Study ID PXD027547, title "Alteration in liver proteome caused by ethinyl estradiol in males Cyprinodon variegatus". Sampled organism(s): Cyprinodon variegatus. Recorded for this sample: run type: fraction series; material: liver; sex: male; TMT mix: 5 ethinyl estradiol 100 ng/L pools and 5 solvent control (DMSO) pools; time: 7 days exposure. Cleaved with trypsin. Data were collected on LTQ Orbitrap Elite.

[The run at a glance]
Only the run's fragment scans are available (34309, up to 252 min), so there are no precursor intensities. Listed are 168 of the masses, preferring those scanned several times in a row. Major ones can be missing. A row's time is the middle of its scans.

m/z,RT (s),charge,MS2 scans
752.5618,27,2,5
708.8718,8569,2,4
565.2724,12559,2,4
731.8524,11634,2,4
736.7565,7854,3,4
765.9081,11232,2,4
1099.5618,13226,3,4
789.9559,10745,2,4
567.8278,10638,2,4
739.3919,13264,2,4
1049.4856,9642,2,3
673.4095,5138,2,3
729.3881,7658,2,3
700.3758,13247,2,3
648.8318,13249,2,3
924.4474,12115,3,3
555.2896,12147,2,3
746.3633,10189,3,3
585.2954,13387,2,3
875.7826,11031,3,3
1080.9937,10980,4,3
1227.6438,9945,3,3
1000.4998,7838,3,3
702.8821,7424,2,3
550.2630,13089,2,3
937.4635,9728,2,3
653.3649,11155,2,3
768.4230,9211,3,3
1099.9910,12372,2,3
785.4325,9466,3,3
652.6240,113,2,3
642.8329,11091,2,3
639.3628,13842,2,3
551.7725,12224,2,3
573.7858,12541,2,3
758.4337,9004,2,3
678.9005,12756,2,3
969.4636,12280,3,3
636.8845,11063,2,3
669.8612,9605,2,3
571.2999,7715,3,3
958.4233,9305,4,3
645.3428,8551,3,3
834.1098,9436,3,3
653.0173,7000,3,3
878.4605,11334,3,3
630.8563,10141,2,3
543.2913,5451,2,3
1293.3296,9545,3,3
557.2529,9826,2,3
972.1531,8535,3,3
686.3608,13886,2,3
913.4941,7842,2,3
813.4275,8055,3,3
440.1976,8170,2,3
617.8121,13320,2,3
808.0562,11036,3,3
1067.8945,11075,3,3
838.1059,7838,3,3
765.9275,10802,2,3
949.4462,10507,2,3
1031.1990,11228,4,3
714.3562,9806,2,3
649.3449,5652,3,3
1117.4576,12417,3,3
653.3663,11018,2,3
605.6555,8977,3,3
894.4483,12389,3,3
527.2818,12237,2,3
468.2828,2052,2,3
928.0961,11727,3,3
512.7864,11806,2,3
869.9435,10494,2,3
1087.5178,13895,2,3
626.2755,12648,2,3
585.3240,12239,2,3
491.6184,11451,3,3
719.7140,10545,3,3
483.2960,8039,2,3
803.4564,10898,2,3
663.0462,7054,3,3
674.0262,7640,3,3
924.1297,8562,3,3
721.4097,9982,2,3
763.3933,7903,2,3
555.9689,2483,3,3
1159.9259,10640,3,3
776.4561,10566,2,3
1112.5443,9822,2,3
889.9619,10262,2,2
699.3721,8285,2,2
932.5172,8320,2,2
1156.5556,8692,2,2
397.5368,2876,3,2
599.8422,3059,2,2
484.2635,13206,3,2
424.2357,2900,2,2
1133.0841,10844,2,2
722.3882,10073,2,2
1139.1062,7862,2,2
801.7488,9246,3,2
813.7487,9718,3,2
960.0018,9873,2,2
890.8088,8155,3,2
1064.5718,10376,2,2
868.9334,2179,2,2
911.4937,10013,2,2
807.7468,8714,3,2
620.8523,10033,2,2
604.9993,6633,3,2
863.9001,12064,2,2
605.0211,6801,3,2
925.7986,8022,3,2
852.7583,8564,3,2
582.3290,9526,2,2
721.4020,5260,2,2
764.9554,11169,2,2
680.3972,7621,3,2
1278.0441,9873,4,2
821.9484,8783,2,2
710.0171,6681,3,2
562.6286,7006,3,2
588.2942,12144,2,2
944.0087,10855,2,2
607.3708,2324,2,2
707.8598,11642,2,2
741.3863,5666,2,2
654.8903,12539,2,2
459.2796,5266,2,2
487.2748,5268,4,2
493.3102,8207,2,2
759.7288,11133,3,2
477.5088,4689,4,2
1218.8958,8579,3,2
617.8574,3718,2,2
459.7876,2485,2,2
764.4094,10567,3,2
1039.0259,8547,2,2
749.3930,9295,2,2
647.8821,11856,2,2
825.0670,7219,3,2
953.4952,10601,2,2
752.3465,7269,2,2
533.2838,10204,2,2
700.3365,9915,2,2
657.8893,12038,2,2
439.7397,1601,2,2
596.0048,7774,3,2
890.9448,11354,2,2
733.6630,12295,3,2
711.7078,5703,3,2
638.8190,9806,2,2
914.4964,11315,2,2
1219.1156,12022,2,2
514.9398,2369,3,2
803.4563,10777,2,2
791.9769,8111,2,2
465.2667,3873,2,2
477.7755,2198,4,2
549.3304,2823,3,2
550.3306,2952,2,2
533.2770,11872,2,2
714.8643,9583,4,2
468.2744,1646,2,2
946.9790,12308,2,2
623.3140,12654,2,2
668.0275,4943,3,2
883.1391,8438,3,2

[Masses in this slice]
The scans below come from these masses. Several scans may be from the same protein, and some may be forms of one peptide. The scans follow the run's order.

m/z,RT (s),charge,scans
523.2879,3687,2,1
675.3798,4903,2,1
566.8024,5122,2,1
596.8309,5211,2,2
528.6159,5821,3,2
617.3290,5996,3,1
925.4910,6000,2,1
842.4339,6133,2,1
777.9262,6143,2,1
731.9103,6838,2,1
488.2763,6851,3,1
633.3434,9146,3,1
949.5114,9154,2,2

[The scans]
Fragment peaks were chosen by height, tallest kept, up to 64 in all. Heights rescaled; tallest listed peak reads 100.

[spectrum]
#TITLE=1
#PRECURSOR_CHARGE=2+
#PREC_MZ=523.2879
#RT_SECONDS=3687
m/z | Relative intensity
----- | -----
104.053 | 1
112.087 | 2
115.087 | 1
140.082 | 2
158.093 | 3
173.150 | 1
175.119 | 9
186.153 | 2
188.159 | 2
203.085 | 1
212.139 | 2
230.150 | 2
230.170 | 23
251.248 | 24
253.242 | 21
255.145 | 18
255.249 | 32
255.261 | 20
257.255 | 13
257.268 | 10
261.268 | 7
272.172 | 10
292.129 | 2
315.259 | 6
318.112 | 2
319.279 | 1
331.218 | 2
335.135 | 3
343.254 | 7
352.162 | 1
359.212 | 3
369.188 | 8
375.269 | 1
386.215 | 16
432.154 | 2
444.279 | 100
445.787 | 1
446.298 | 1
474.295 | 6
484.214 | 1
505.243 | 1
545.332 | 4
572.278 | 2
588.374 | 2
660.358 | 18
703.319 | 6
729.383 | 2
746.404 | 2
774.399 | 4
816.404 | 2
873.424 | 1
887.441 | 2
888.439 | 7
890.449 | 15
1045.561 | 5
Identified fragments: 175.119 (y1), 272.172 (y2), 386.215 (y3), 572.278 (y5), 703.319 (y6), 352.162 (y6^2), 343.254 (b1), 474.295 (b2), 545.332 (b3), 660.358 (b4), 774.399 (b5), 158.093 (y1-17), 255.145 (y2-17), 369.188 (y3-17), 484.214 (y4-17), 315.259 (a1), 446.298 (a2), 746.404 (a5), 1045.561 (precursor), 318.112 (internal MAD), 432.154 (internal MADN), 104.053 (M immonium), 112.087 (R-17 immonium), 230.170 (whole tag)
Peptide: [+229.1629]-IMADNPR - 99%

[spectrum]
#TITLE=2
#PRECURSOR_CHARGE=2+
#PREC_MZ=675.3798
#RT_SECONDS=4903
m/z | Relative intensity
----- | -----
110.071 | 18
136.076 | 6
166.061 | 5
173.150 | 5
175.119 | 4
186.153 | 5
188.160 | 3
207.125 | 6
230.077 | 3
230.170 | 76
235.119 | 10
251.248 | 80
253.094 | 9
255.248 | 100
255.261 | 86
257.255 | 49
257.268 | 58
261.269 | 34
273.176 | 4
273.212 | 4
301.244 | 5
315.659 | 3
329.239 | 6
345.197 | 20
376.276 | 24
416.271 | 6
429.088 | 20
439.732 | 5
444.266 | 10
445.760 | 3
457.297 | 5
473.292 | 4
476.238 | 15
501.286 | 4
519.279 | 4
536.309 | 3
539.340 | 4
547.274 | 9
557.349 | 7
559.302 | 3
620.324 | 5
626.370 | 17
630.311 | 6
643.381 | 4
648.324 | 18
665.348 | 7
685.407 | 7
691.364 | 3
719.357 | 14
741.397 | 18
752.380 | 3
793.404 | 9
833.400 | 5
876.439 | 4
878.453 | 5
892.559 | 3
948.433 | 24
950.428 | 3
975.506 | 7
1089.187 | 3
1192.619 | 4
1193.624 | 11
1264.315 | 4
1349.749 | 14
Identified fragments: 376.276 (y1), 536.309 (y2), 665.348 (y3), 793.404 (y4), 345.197 (b1), 444.266 (b2), 557.349 (b3), 685.407 (b4), 519.279 (y2-17), 648.324 (y3-17), 539.340 (b3-18), 416.271 (a2), 1349.749 (precursor), 230.170 (whole tag)
Peptide: [+229.1629]-DVLQEC[+57.0215]K[+229.1629] - 80%; alternatively something unlisted - 20%

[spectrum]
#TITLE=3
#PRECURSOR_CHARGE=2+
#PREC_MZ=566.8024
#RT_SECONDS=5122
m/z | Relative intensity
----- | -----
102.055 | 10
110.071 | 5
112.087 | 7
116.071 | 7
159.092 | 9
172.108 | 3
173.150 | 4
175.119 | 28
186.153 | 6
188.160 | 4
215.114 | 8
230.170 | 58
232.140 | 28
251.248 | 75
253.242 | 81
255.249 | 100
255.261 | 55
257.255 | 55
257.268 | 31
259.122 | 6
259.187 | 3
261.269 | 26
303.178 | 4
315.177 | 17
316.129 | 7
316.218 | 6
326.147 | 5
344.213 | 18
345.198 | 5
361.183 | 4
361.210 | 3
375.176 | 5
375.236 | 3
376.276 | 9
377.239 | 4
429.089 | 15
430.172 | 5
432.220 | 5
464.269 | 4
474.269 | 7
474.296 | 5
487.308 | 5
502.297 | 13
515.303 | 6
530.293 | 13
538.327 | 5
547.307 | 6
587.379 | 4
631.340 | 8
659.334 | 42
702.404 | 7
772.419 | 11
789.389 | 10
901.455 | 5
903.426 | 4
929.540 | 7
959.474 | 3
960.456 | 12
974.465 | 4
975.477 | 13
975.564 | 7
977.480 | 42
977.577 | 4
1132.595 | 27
Identified fragments: 175.119 (y1), 232.140 (y2), 361.183 (y3), 474.269 (y4), 789.389 (y6), 344.213 (b1), 530.293 (b2), 659.334 (b3), 772.419 (b4), 901.455 (b5), 215.114 (y2-17), 316.218 (a1), 502.297 (a2), 631.340 (a3), 1132.595 (precursor), 102.055 (E immonium), 112.087 (R-17 immonium), 159.092 (W immonium), 230.170 (whole tag)
Peptide: [+229.1629]-NWELEGR - 99%

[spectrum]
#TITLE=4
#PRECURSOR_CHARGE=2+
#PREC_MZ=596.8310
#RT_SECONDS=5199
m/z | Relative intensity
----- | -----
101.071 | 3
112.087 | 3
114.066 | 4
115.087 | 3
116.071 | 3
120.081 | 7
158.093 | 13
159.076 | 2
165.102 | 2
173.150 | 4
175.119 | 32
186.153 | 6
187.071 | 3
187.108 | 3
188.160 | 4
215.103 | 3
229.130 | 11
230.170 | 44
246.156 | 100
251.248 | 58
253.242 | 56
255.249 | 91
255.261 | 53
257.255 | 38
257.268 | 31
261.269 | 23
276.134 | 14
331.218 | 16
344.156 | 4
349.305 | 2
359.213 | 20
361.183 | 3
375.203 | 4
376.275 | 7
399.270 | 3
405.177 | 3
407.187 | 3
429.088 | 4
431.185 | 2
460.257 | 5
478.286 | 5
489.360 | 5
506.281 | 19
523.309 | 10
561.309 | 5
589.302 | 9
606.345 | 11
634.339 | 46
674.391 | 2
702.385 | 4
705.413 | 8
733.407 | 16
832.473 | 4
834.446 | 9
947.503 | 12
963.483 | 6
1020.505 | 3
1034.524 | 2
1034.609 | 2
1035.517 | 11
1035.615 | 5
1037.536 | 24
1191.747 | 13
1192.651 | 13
Identified fragments: 175.119 (y1), 246.156 (y2), 361.183 (y3), 834.446 (y7), 359.213 (b1), 506.281 (b2), 634.339 (b3), 733.407 (b4), 832.473 (b5), 947.503 (b6), 158.093 (y1-17), 229.130 (y2-17), 344.156 (y3-17), 331.218 (a1), 478.286 (a2), 606.345 (a3), 705.413 (a4), 1192.651 (precursor), 375.203 (internal FQV), 101.071 (Q immonium), 112.087 (R-17 immonium), 120.081 (F immonium), 230.170 (whole tag)
Peptide: [+229.1629]-EFQVVDAR - 99%

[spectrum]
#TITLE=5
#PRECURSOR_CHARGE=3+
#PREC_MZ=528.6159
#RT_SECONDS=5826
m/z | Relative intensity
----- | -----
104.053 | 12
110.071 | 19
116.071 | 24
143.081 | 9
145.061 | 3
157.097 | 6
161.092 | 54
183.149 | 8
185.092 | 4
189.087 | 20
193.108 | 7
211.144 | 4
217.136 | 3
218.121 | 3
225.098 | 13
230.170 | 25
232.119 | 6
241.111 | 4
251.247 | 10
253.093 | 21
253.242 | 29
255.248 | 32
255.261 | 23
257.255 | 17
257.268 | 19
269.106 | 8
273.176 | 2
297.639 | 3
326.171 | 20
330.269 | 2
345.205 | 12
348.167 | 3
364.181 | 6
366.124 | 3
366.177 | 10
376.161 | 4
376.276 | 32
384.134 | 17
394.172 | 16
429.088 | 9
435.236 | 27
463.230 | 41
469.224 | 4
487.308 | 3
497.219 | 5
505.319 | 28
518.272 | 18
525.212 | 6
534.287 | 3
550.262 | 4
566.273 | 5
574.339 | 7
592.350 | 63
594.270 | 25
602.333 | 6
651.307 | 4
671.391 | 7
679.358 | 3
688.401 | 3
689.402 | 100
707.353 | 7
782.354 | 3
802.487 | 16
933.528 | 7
Identified fragments: 376.276 (y1), 505.319 (y2), 592.350 (y3), 689.402 (y4), 345.205 (y4^2), 802.487 (y5), 933.528 (y6), 189.087 (b2), 651.307 (b6), 782.354 (b7), 487.308 (y2-18), 574.339 (y3-18), 671.391 (y4-18), 161.092 (a2), 157.097 (internal SP-28), 183.149 (internal PL-28), 185.092 (internal SP), 211.144 (internal PL), 225.098 (internal DH-28), 241.111 (internal HM-28), 253.093 (internal DH), 269.106 (internal HM), 326.171 (internal PLD), 366.177 (internal LDH), 384.134 (internal DHM), 463.230 (internal PLDH), 497.219 (internal LDHM), 594.270 (internal PLDHM), 707.353 (internal PLDHML), 104.053 (M immonium), 110.071 (H immonium), 230.170 (whole tag)
Peptide: TSPLDHMLPSEK[+229.1629] - 99%

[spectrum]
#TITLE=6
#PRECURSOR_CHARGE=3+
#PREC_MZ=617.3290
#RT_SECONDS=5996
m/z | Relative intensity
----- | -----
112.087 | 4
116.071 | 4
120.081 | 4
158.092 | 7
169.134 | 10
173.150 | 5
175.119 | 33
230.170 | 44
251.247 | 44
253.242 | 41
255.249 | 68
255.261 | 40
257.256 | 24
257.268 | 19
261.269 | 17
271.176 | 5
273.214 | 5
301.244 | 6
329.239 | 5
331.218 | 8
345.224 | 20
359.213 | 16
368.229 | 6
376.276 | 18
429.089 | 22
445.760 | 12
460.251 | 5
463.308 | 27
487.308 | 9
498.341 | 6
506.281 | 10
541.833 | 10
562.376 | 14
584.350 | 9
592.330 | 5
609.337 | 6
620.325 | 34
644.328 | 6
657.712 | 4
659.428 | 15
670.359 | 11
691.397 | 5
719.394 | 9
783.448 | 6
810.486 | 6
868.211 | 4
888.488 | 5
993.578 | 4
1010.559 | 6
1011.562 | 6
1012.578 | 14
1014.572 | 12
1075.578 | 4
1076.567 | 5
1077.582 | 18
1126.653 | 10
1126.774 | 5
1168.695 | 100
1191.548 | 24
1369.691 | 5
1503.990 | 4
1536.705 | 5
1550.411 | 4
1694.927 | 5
Identified fragments: 376.276 (y1), 463.308 (y2), 562.376 (y3), 659.428 (y4), 359.213 (b1), 506.281 (b2), 620.325 (b3), 719.394 (b4), 1191.548 (b9), 331.218 (a1), 592.330 (a3), 691.397 (a4), 120.081 (F immonium), 230.170 (whole tag)
Peptide: [+229.1629]-EFNVNEGGDPVSK[+229.1629] - 99%

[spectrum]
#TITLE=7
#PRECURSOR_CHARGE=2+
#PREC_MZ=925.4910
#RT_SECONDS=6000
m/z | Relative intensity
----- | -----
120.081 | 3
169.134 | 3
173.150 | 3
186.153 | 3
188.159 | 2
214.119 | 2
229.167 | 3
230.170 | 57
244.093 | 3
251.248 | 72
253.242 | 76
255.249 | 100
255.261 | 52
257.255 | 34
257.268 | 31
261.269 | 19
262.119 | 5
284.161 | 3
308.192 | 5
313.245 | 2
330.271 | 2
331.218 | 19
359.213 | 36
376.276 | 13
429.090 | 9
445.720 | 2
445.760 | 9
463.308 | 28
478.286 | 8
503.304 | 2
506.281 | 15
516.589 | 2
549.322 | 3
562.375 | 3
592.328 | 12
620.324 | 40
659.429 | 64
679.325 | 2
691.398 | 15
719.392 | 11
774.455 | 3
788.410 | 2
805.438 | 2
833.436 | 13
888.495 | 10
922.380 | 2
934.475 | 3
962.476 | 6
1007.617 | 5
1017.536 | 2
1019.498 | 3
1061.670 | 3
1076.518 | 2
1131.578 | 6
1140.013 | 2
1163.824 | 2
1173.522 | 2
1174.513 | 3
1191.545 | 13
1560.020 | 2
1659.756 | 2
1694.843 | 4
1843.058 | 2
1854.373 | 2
Same neutral mass as scan 6, at another charge and at about the same time. Shared peaks include that scan's b2, b3, b4, b9, y1, y2, y3 and y4.
Identified fragments: 376.276 (y1), 463.308 (y2), 562.375 (y3), 659.429 (y4), 774.455 (y5), 888.495 (y7), 1017.536 (y8), 1131.578 (y9), 359.213 (b1), 506.281 (b2), 620.324 (b3), 719.392 (b4), 833.436 (b5), 962.476 (b6), 1019.498 (b7), 1076.518 (b8), 1191.545 (b9), 1174.513 (b9-17), 331.218 (a1), 478.286 (a2), 592.328 (a3), 691.398 (a4), 805.438 (a5), 244.093 (internal EGG), 284.161 (internal PVS), 120.081 (F immonium), 230.170 (whole tag)
Peptide: [+229.1629]-EFNVNEGGDPVSK[+229.1629] - 99%

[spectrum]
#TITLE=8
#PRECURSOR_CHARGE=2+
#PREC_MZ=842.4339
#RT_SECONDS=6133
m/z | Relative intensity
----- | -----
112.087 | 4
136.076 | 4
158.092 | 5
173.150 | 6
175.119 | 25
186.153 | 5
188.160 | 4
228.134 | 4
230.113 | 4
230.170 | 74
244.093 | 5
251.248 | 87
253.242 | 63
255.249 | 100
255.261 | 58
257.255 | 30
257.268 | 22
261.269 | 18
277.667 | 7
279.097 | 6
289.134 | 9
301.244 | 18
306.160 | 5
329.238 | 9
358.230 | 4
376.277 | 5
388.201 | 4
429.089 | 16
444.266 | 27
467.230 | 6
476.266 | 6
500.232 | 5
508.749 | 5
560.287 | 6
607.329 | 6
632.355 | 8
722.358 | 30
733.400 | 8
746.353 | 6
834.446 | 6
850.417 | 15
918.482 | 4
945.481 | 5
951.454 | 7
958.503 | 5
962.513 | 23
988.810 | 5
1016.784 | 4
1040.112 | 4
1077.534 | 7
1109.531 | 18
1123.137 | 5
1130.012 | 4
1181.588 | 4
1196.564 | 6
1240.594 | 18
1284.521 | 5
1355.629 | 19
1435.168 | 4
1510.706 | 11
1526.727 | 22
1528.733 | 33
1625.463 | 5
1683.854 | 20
Identified fragments: 175.119 (y1), 306.160 (y2), 476.266 (y4), 632.355 (y6), 733.400 (y7), 834.446 (y8), 962.513 (y9), 1077.534 (y10), 1240.594 (y11), 1355.629 (y12), 329.238 (b1), 444.266 (b2), 607.329 (b3), 722.358 (b4), 850.417 (b5), 951.454 (b6), 1109.531 (b8), 158.092 (y1-17), 289.134 (y2-17), 388.201 (y3-17), 945.481 (y9-17), 301.244 (a1), 1683.854 (precursor), 228.134 (internal GVA), 112.087 (R-17 immonium), 136.076 (Y immonium), 230.170 (whole tag)
Peptide: [+229.1629]-VDYDQTTGVAVMR - 99%

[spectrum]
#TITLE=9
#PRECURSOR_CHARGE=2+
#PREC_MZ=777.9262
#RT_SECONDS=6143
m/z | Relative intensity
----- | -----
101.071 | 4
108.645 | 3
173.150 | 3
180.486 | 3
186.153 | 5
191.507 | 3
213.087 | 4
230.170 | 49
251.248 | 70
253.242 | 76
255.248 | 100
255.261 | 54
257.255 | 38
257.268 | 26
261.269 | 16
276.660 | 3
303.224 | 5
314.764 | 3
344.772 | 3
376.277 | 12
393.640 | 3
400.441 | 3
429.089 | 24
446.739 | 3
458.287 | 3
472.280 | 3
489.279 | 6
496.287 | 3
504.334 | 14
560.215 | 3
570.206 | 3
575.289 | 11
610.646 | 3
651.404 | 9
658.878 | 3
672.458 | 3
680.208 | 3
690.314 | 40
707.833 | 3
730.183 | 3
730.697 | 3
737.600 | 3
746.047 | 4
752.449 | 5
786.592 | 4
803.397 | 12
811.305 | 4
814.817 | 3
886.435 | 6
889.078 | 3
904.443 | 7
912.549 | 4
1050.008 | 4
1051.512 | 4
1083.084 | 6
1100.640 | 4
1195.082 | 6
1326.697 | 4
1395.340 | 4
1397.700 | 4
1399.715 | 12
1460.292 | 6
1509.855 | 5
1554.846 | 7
Identified fragments: 376.277 (y1), 504.334 (y2), 651.404 (y3), 752.449 (y4), 575.289 (b3), 690.314 (b4), 803.397 (b5), 904.443 (b6), 1051.512 (b7), 886.435 (b6-18), 303.224 (a1), 1554.846 (precursor), 101.071 (Q immonium), 230.170 (whole tag)
Peptide: [+229.1629]-TEDDLTFQK[+229.1629] - 99%

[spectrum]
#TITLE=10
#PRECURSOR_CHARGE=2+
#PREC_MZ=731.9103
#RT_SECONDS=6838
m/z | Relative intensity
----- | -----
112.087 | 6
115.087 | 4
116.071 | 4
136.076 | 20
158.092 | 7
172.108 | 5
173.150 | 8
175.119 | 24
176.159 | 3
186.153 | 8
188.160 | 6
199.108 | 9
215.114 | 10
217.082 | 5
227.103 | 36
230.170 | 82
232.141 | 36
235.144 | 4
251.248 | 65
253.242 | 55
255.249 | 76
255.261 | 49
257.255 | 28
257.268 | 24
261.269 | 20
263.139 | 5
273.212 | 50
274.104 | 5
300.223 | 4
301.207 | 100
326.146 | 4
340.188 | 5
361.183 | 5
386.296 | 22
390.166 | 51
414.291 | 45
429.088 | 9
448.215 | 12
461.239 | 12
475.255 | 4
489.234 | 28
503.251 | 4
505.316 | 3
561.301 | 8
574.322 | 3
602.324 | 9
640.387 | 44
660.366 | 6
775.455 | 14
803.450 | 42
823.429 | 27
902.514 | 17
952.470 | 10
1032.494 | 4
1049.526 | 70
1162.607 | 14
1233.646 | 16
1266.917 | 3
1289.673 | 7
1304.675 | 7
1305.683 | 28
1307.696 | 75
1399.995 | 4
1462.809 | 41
Identified fragments: 175.119 (y1), 232.141 (y2), 361.183 (y3), 448.215 (y4), 561.301 (y5), 660.366 (y6), 823.429 (y7), 952.470 (y8), 1049.526 (y9), 1162.607 (y10), 301.207 (b1), 414.291 (b2), 640.387 (b4), 803.450 (b5), 902.514 (b6), 158.092 (y1-17), 215.114 (y2-17), 1032.494 (y9-17), 273.212 (a1), 386.296 (a2), 775.455 (a5), 1462.809 (precursor), 199.108 (internal PE-28), 217.082 (internal SE), 227.103 (internal PE), 235.144 (internal YV-28), 263.139 (internal YV), 274.104 (internal SEG), 340.188 (internal LPE), 390.166 (internal PEY), 489.234 (internal PEYV), 503.251 (internal LPEY), 112.087 (R-17 immonium), 136.076 (Y immonium), 230.170 (whole tag)
Peptide: [+229.1629]-ALPEYVISEGR - 99%

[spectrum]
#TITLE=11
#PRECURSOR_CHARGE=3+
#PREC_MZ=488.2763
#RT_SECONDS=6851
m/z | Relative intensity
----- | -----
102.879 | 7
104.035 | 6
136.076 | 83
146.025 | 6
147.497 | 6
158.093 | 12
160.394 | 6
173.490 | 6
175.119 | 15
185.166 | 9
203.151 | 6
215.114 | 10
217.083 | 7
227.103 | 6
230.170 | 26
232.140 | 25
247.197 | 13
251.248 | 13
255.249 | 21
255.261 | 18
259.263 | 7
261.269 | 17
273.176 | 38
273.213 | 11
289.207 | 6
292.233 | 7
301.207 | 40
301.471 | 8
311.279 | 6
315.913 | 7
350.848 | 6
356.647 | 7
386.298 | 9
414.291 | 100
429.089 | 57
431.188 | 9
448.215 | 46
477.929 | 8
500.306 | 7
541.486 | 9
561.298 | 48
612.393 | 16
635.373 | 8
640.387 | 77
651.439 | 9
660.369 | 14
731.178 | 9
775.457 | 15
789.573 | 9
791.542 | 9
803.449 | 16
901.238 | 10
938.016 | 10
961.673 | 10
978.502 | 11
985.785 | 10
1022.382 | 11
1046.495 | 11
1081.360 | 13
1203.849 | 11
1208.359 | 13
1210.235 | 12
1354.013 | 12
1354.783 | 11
Same neutral mass as scan 10, in a different charge state and at about the same time. Shared peaks include that scan's b2, b4, b5, y1, y2, y4, y5 and y6.
Identified fragments: 175.119 (y1), 232.140 (y2), 448.215 (y4), 561.298 (y5), 660.369 (y6), 301.207 (b1), 414.291 (b2), 640.387 (b4), 803.449 (b5), 158.093 (y1-17), 215.114 (y2-17), 431.188 (y4-17), 273.213 (a1), 386.298 (a2), 612.393 (a4), 775.457 (a5), 217.083 (internal SE), 227.103 (internal PE), 136.076 (Y immonium), 230.170 (whole tag)
Peptide: [+229.1629]-ALPEYVISEGR - 99%

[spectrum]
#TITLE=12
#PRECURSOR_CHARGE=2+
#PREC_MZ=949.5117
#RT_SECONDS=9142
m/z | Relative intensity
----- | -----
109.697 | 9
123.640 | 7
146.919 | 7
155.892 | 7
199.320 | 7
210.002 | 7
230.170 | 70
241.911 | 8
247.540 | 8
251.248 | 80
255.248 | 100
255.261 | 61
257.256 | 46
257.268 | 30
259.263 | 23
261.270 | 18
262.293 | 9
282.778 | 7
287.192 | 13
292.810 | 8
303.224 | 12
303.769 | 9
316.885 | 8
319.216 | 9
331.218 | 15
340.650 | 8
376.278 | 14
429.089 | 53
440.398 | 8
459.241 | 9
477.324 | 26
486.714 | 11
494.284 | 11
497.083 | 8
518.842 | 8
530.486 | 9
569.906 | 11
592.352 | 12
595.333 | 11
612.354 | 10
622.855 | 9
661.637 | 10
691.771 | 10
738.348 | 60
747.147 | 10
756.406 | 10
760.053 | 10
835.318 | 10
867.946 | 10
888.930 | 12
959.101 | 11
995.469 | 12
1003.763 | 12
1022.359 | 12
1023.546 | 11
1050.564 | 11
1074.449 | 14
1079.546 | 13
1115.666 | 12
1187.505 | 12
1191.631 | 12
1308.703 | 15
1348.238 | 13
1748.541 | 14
Identified fragments: 376.278 (y1), 477.324 (y2), 592.352 (y3), 331.218 (b1), 494.284 (b2), 738.348 (b4), 1079.546 (b7), 459.241 (y6-17^2), 303.224 (a1), 595.333 (a3), 230.170 (whole tag)
Peptide: [+229.1629]-TYEDLLDNLDTK[+229.1629] - 99%

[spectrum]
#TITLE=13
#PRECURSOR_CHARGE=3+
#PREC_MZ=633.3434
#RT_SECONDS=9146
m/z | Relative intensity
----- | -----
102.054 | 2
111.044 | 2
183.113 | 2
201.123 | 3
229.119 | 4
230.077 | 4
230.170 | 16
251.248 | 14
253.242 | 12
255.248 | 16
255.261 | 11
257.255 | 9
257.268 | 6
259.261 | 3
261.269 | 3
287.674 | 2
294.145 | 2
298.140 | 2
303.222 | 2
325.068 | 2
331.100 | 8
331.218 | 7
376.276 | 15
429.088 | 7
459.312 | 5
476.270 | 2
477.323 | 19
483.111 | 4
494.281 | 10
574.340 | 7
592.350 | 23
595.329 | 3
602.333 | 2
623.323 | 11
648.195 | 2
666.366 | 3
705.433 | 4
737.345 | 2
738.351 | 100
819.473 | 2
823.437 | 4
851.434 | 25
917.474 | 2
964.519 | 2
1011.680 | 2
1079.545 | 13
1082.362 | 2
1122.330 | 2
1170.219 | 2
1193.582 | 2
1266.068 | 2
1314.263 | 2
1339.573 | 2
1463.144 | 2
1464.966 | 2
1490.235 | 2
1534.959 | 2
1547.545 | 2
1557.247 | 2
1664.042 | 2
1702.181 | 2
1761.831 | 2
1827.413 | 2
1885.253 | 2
The same neutral mass as scan 12, in a different charge state and at about the same time. Recurring here: that scan's b1, b2, b4, b7, y1, y2 and y3.
Identified fragments: 376.276 (y1), 477.323 (y2), 592.350 (y3), 705.433 (y4), 819.473 (y5), 331.218 (b1), 494.281 (b2), 623.323 (b3), 738.351 (b4), 851.434 (b5), 964.519 (b6), 1079.545 (b7), 1193.582 (b8), 459.312 (y2-18), 574.340 (y3-18), 287.674 (y3-18^2), 917.474 (y6-17), 476.270 (b2-18), 303.222 (a1), 595.329 (a3), 823.437 (a5), 201.123 (internal DL-28), 229.119 (internal DL), 230.077 (internal DN), 102.054 (E immonium), 230.170 (whole tag)
Peptide: [+229.1629]-TYEDLLDNLDTK[+229.1629] - 99%

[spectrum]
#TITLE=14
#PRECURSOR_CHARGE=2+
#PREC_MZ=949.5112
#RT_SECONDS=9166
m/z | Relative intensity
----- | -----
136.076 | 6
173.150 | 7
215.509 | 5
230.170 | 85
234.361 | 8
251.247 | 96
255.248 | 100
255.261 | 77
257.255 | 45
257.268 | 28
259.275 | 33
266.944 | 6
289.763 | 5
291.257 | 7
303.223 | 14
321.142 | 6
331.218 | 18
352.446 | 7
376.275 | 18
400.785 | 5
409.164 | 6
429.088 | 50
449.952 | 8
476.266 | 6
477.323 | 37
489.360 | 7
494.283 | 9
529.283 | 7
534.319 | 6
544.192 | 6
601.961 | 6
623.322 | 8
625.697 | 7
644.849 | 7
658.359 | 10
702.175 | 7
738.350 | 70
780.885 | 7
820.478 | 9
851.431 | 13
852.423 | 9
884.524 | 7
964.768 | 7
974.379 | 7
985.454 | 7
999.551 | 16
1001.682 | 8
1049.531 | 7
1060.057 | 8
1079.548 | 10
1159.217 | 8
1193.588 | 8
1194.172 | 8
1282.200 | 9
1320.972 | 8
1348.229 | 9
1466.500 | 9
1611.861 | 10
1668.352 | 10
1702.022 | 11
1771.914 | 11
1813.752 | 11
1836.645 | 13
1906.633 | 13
The same neutral mass as scan 13, at another charge and at about the same time. Recurring here: that scan's b2, b3, b4, b5, b7, b8, y1 and y2.
Identified fragments: 376.275 (y1), 477.323 (y2), 331.218 (b1), 494.283 (b2), 623.322 (b3), 738.350 (b4), 851.431 (b5), 1079.548 (b7), 1193.588 (b8), 476.266 (b2-18), 303.223 (a1), 136.076 (Y immonium), 230.170 (whole tag)
Peptide: [+229.1629]-TYEDLLDNLDTK[+229.1629] - 99%

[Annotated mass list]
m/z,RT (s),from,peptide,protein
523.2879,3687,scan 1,[+229.1629]-IMADNPR,"Enoyl-CoA delta isomerase 1, mitochondrial (A0A3Q2DX51)"
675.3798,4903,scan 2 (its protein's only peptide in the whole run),[+229.1629]-DVLQEC[+57.0215]K[+229.1629] (uncertain),"Protein phosphatase 6, regulatory subunit 2b (A0A3Q2CE12), if the peptide is right (rests on one peptide)"
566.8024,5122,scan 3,[+229.1629]-NWELEGR,Sulfurtransferase (A0A3Q2GHI2)
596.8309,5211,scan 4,[+229.1629]-EFQVVDAR,Sulfurtransferase (A0A3Q2GHI2)
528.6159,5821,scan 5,TSPLDHMLPSEK[+229.1629],Sulfurtransferase (A0A3Q2GHI2)
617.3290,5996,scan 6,[+229.1629]-EFNVNEGGDPVSK[+229.1629],a variant or close relative of SET
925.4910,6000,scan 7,[+229.1629]-EFNVNEGGDPVSK[+229.1629],a variant or close relative of SET
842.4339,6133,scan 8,[+229.1629]-VDYDQTTGVAVMR,"Enoyl-CoA delta isomerase 1, mitochondrial (A0A3Q2DX51)"
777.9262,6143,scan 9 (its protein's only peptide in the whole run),[+229.1629]-TEDDLTFQK[+229.1629],Tyrosine-protein kinase (A0A3Q2CJX9) (rests on one peptide)
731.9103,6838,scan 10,[+229.1629]-ALPEYVISEGR,Sulfurtransferase (A0A3Q2GHI2)
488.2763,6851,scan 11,[+229.1629]-ALPEYVISEGR,Sulfurtransferase (A0A3Q2GHI2)
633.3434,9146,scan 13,[+229.1629]-TYEDLLDNLDTK[+229.1629],Sulfurtransferase (A0A3Q2GHI2)
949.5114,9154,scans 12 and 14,[+229.1629]-TYEDLLDNLDTK[+229.1629],Sulfurtransferase (A0A3Q2GHI2)

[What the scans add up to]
- Scans 1 and 8: 2 peptides of Enoyl-CoA delta isomerase 1, mitochondrial (A0A3Q2DX51). These scans cover residues 43-55 and 159-165 of its 296 residues.
- Scans 3, 4, 5, 10, 11, 12, 13 and 14: 5 peptides of Sulfurtransferase (A0A3Q2GHI2). These scans cover residues 70-81, 135-141, 166-185 and 284-294 of its 298 residues.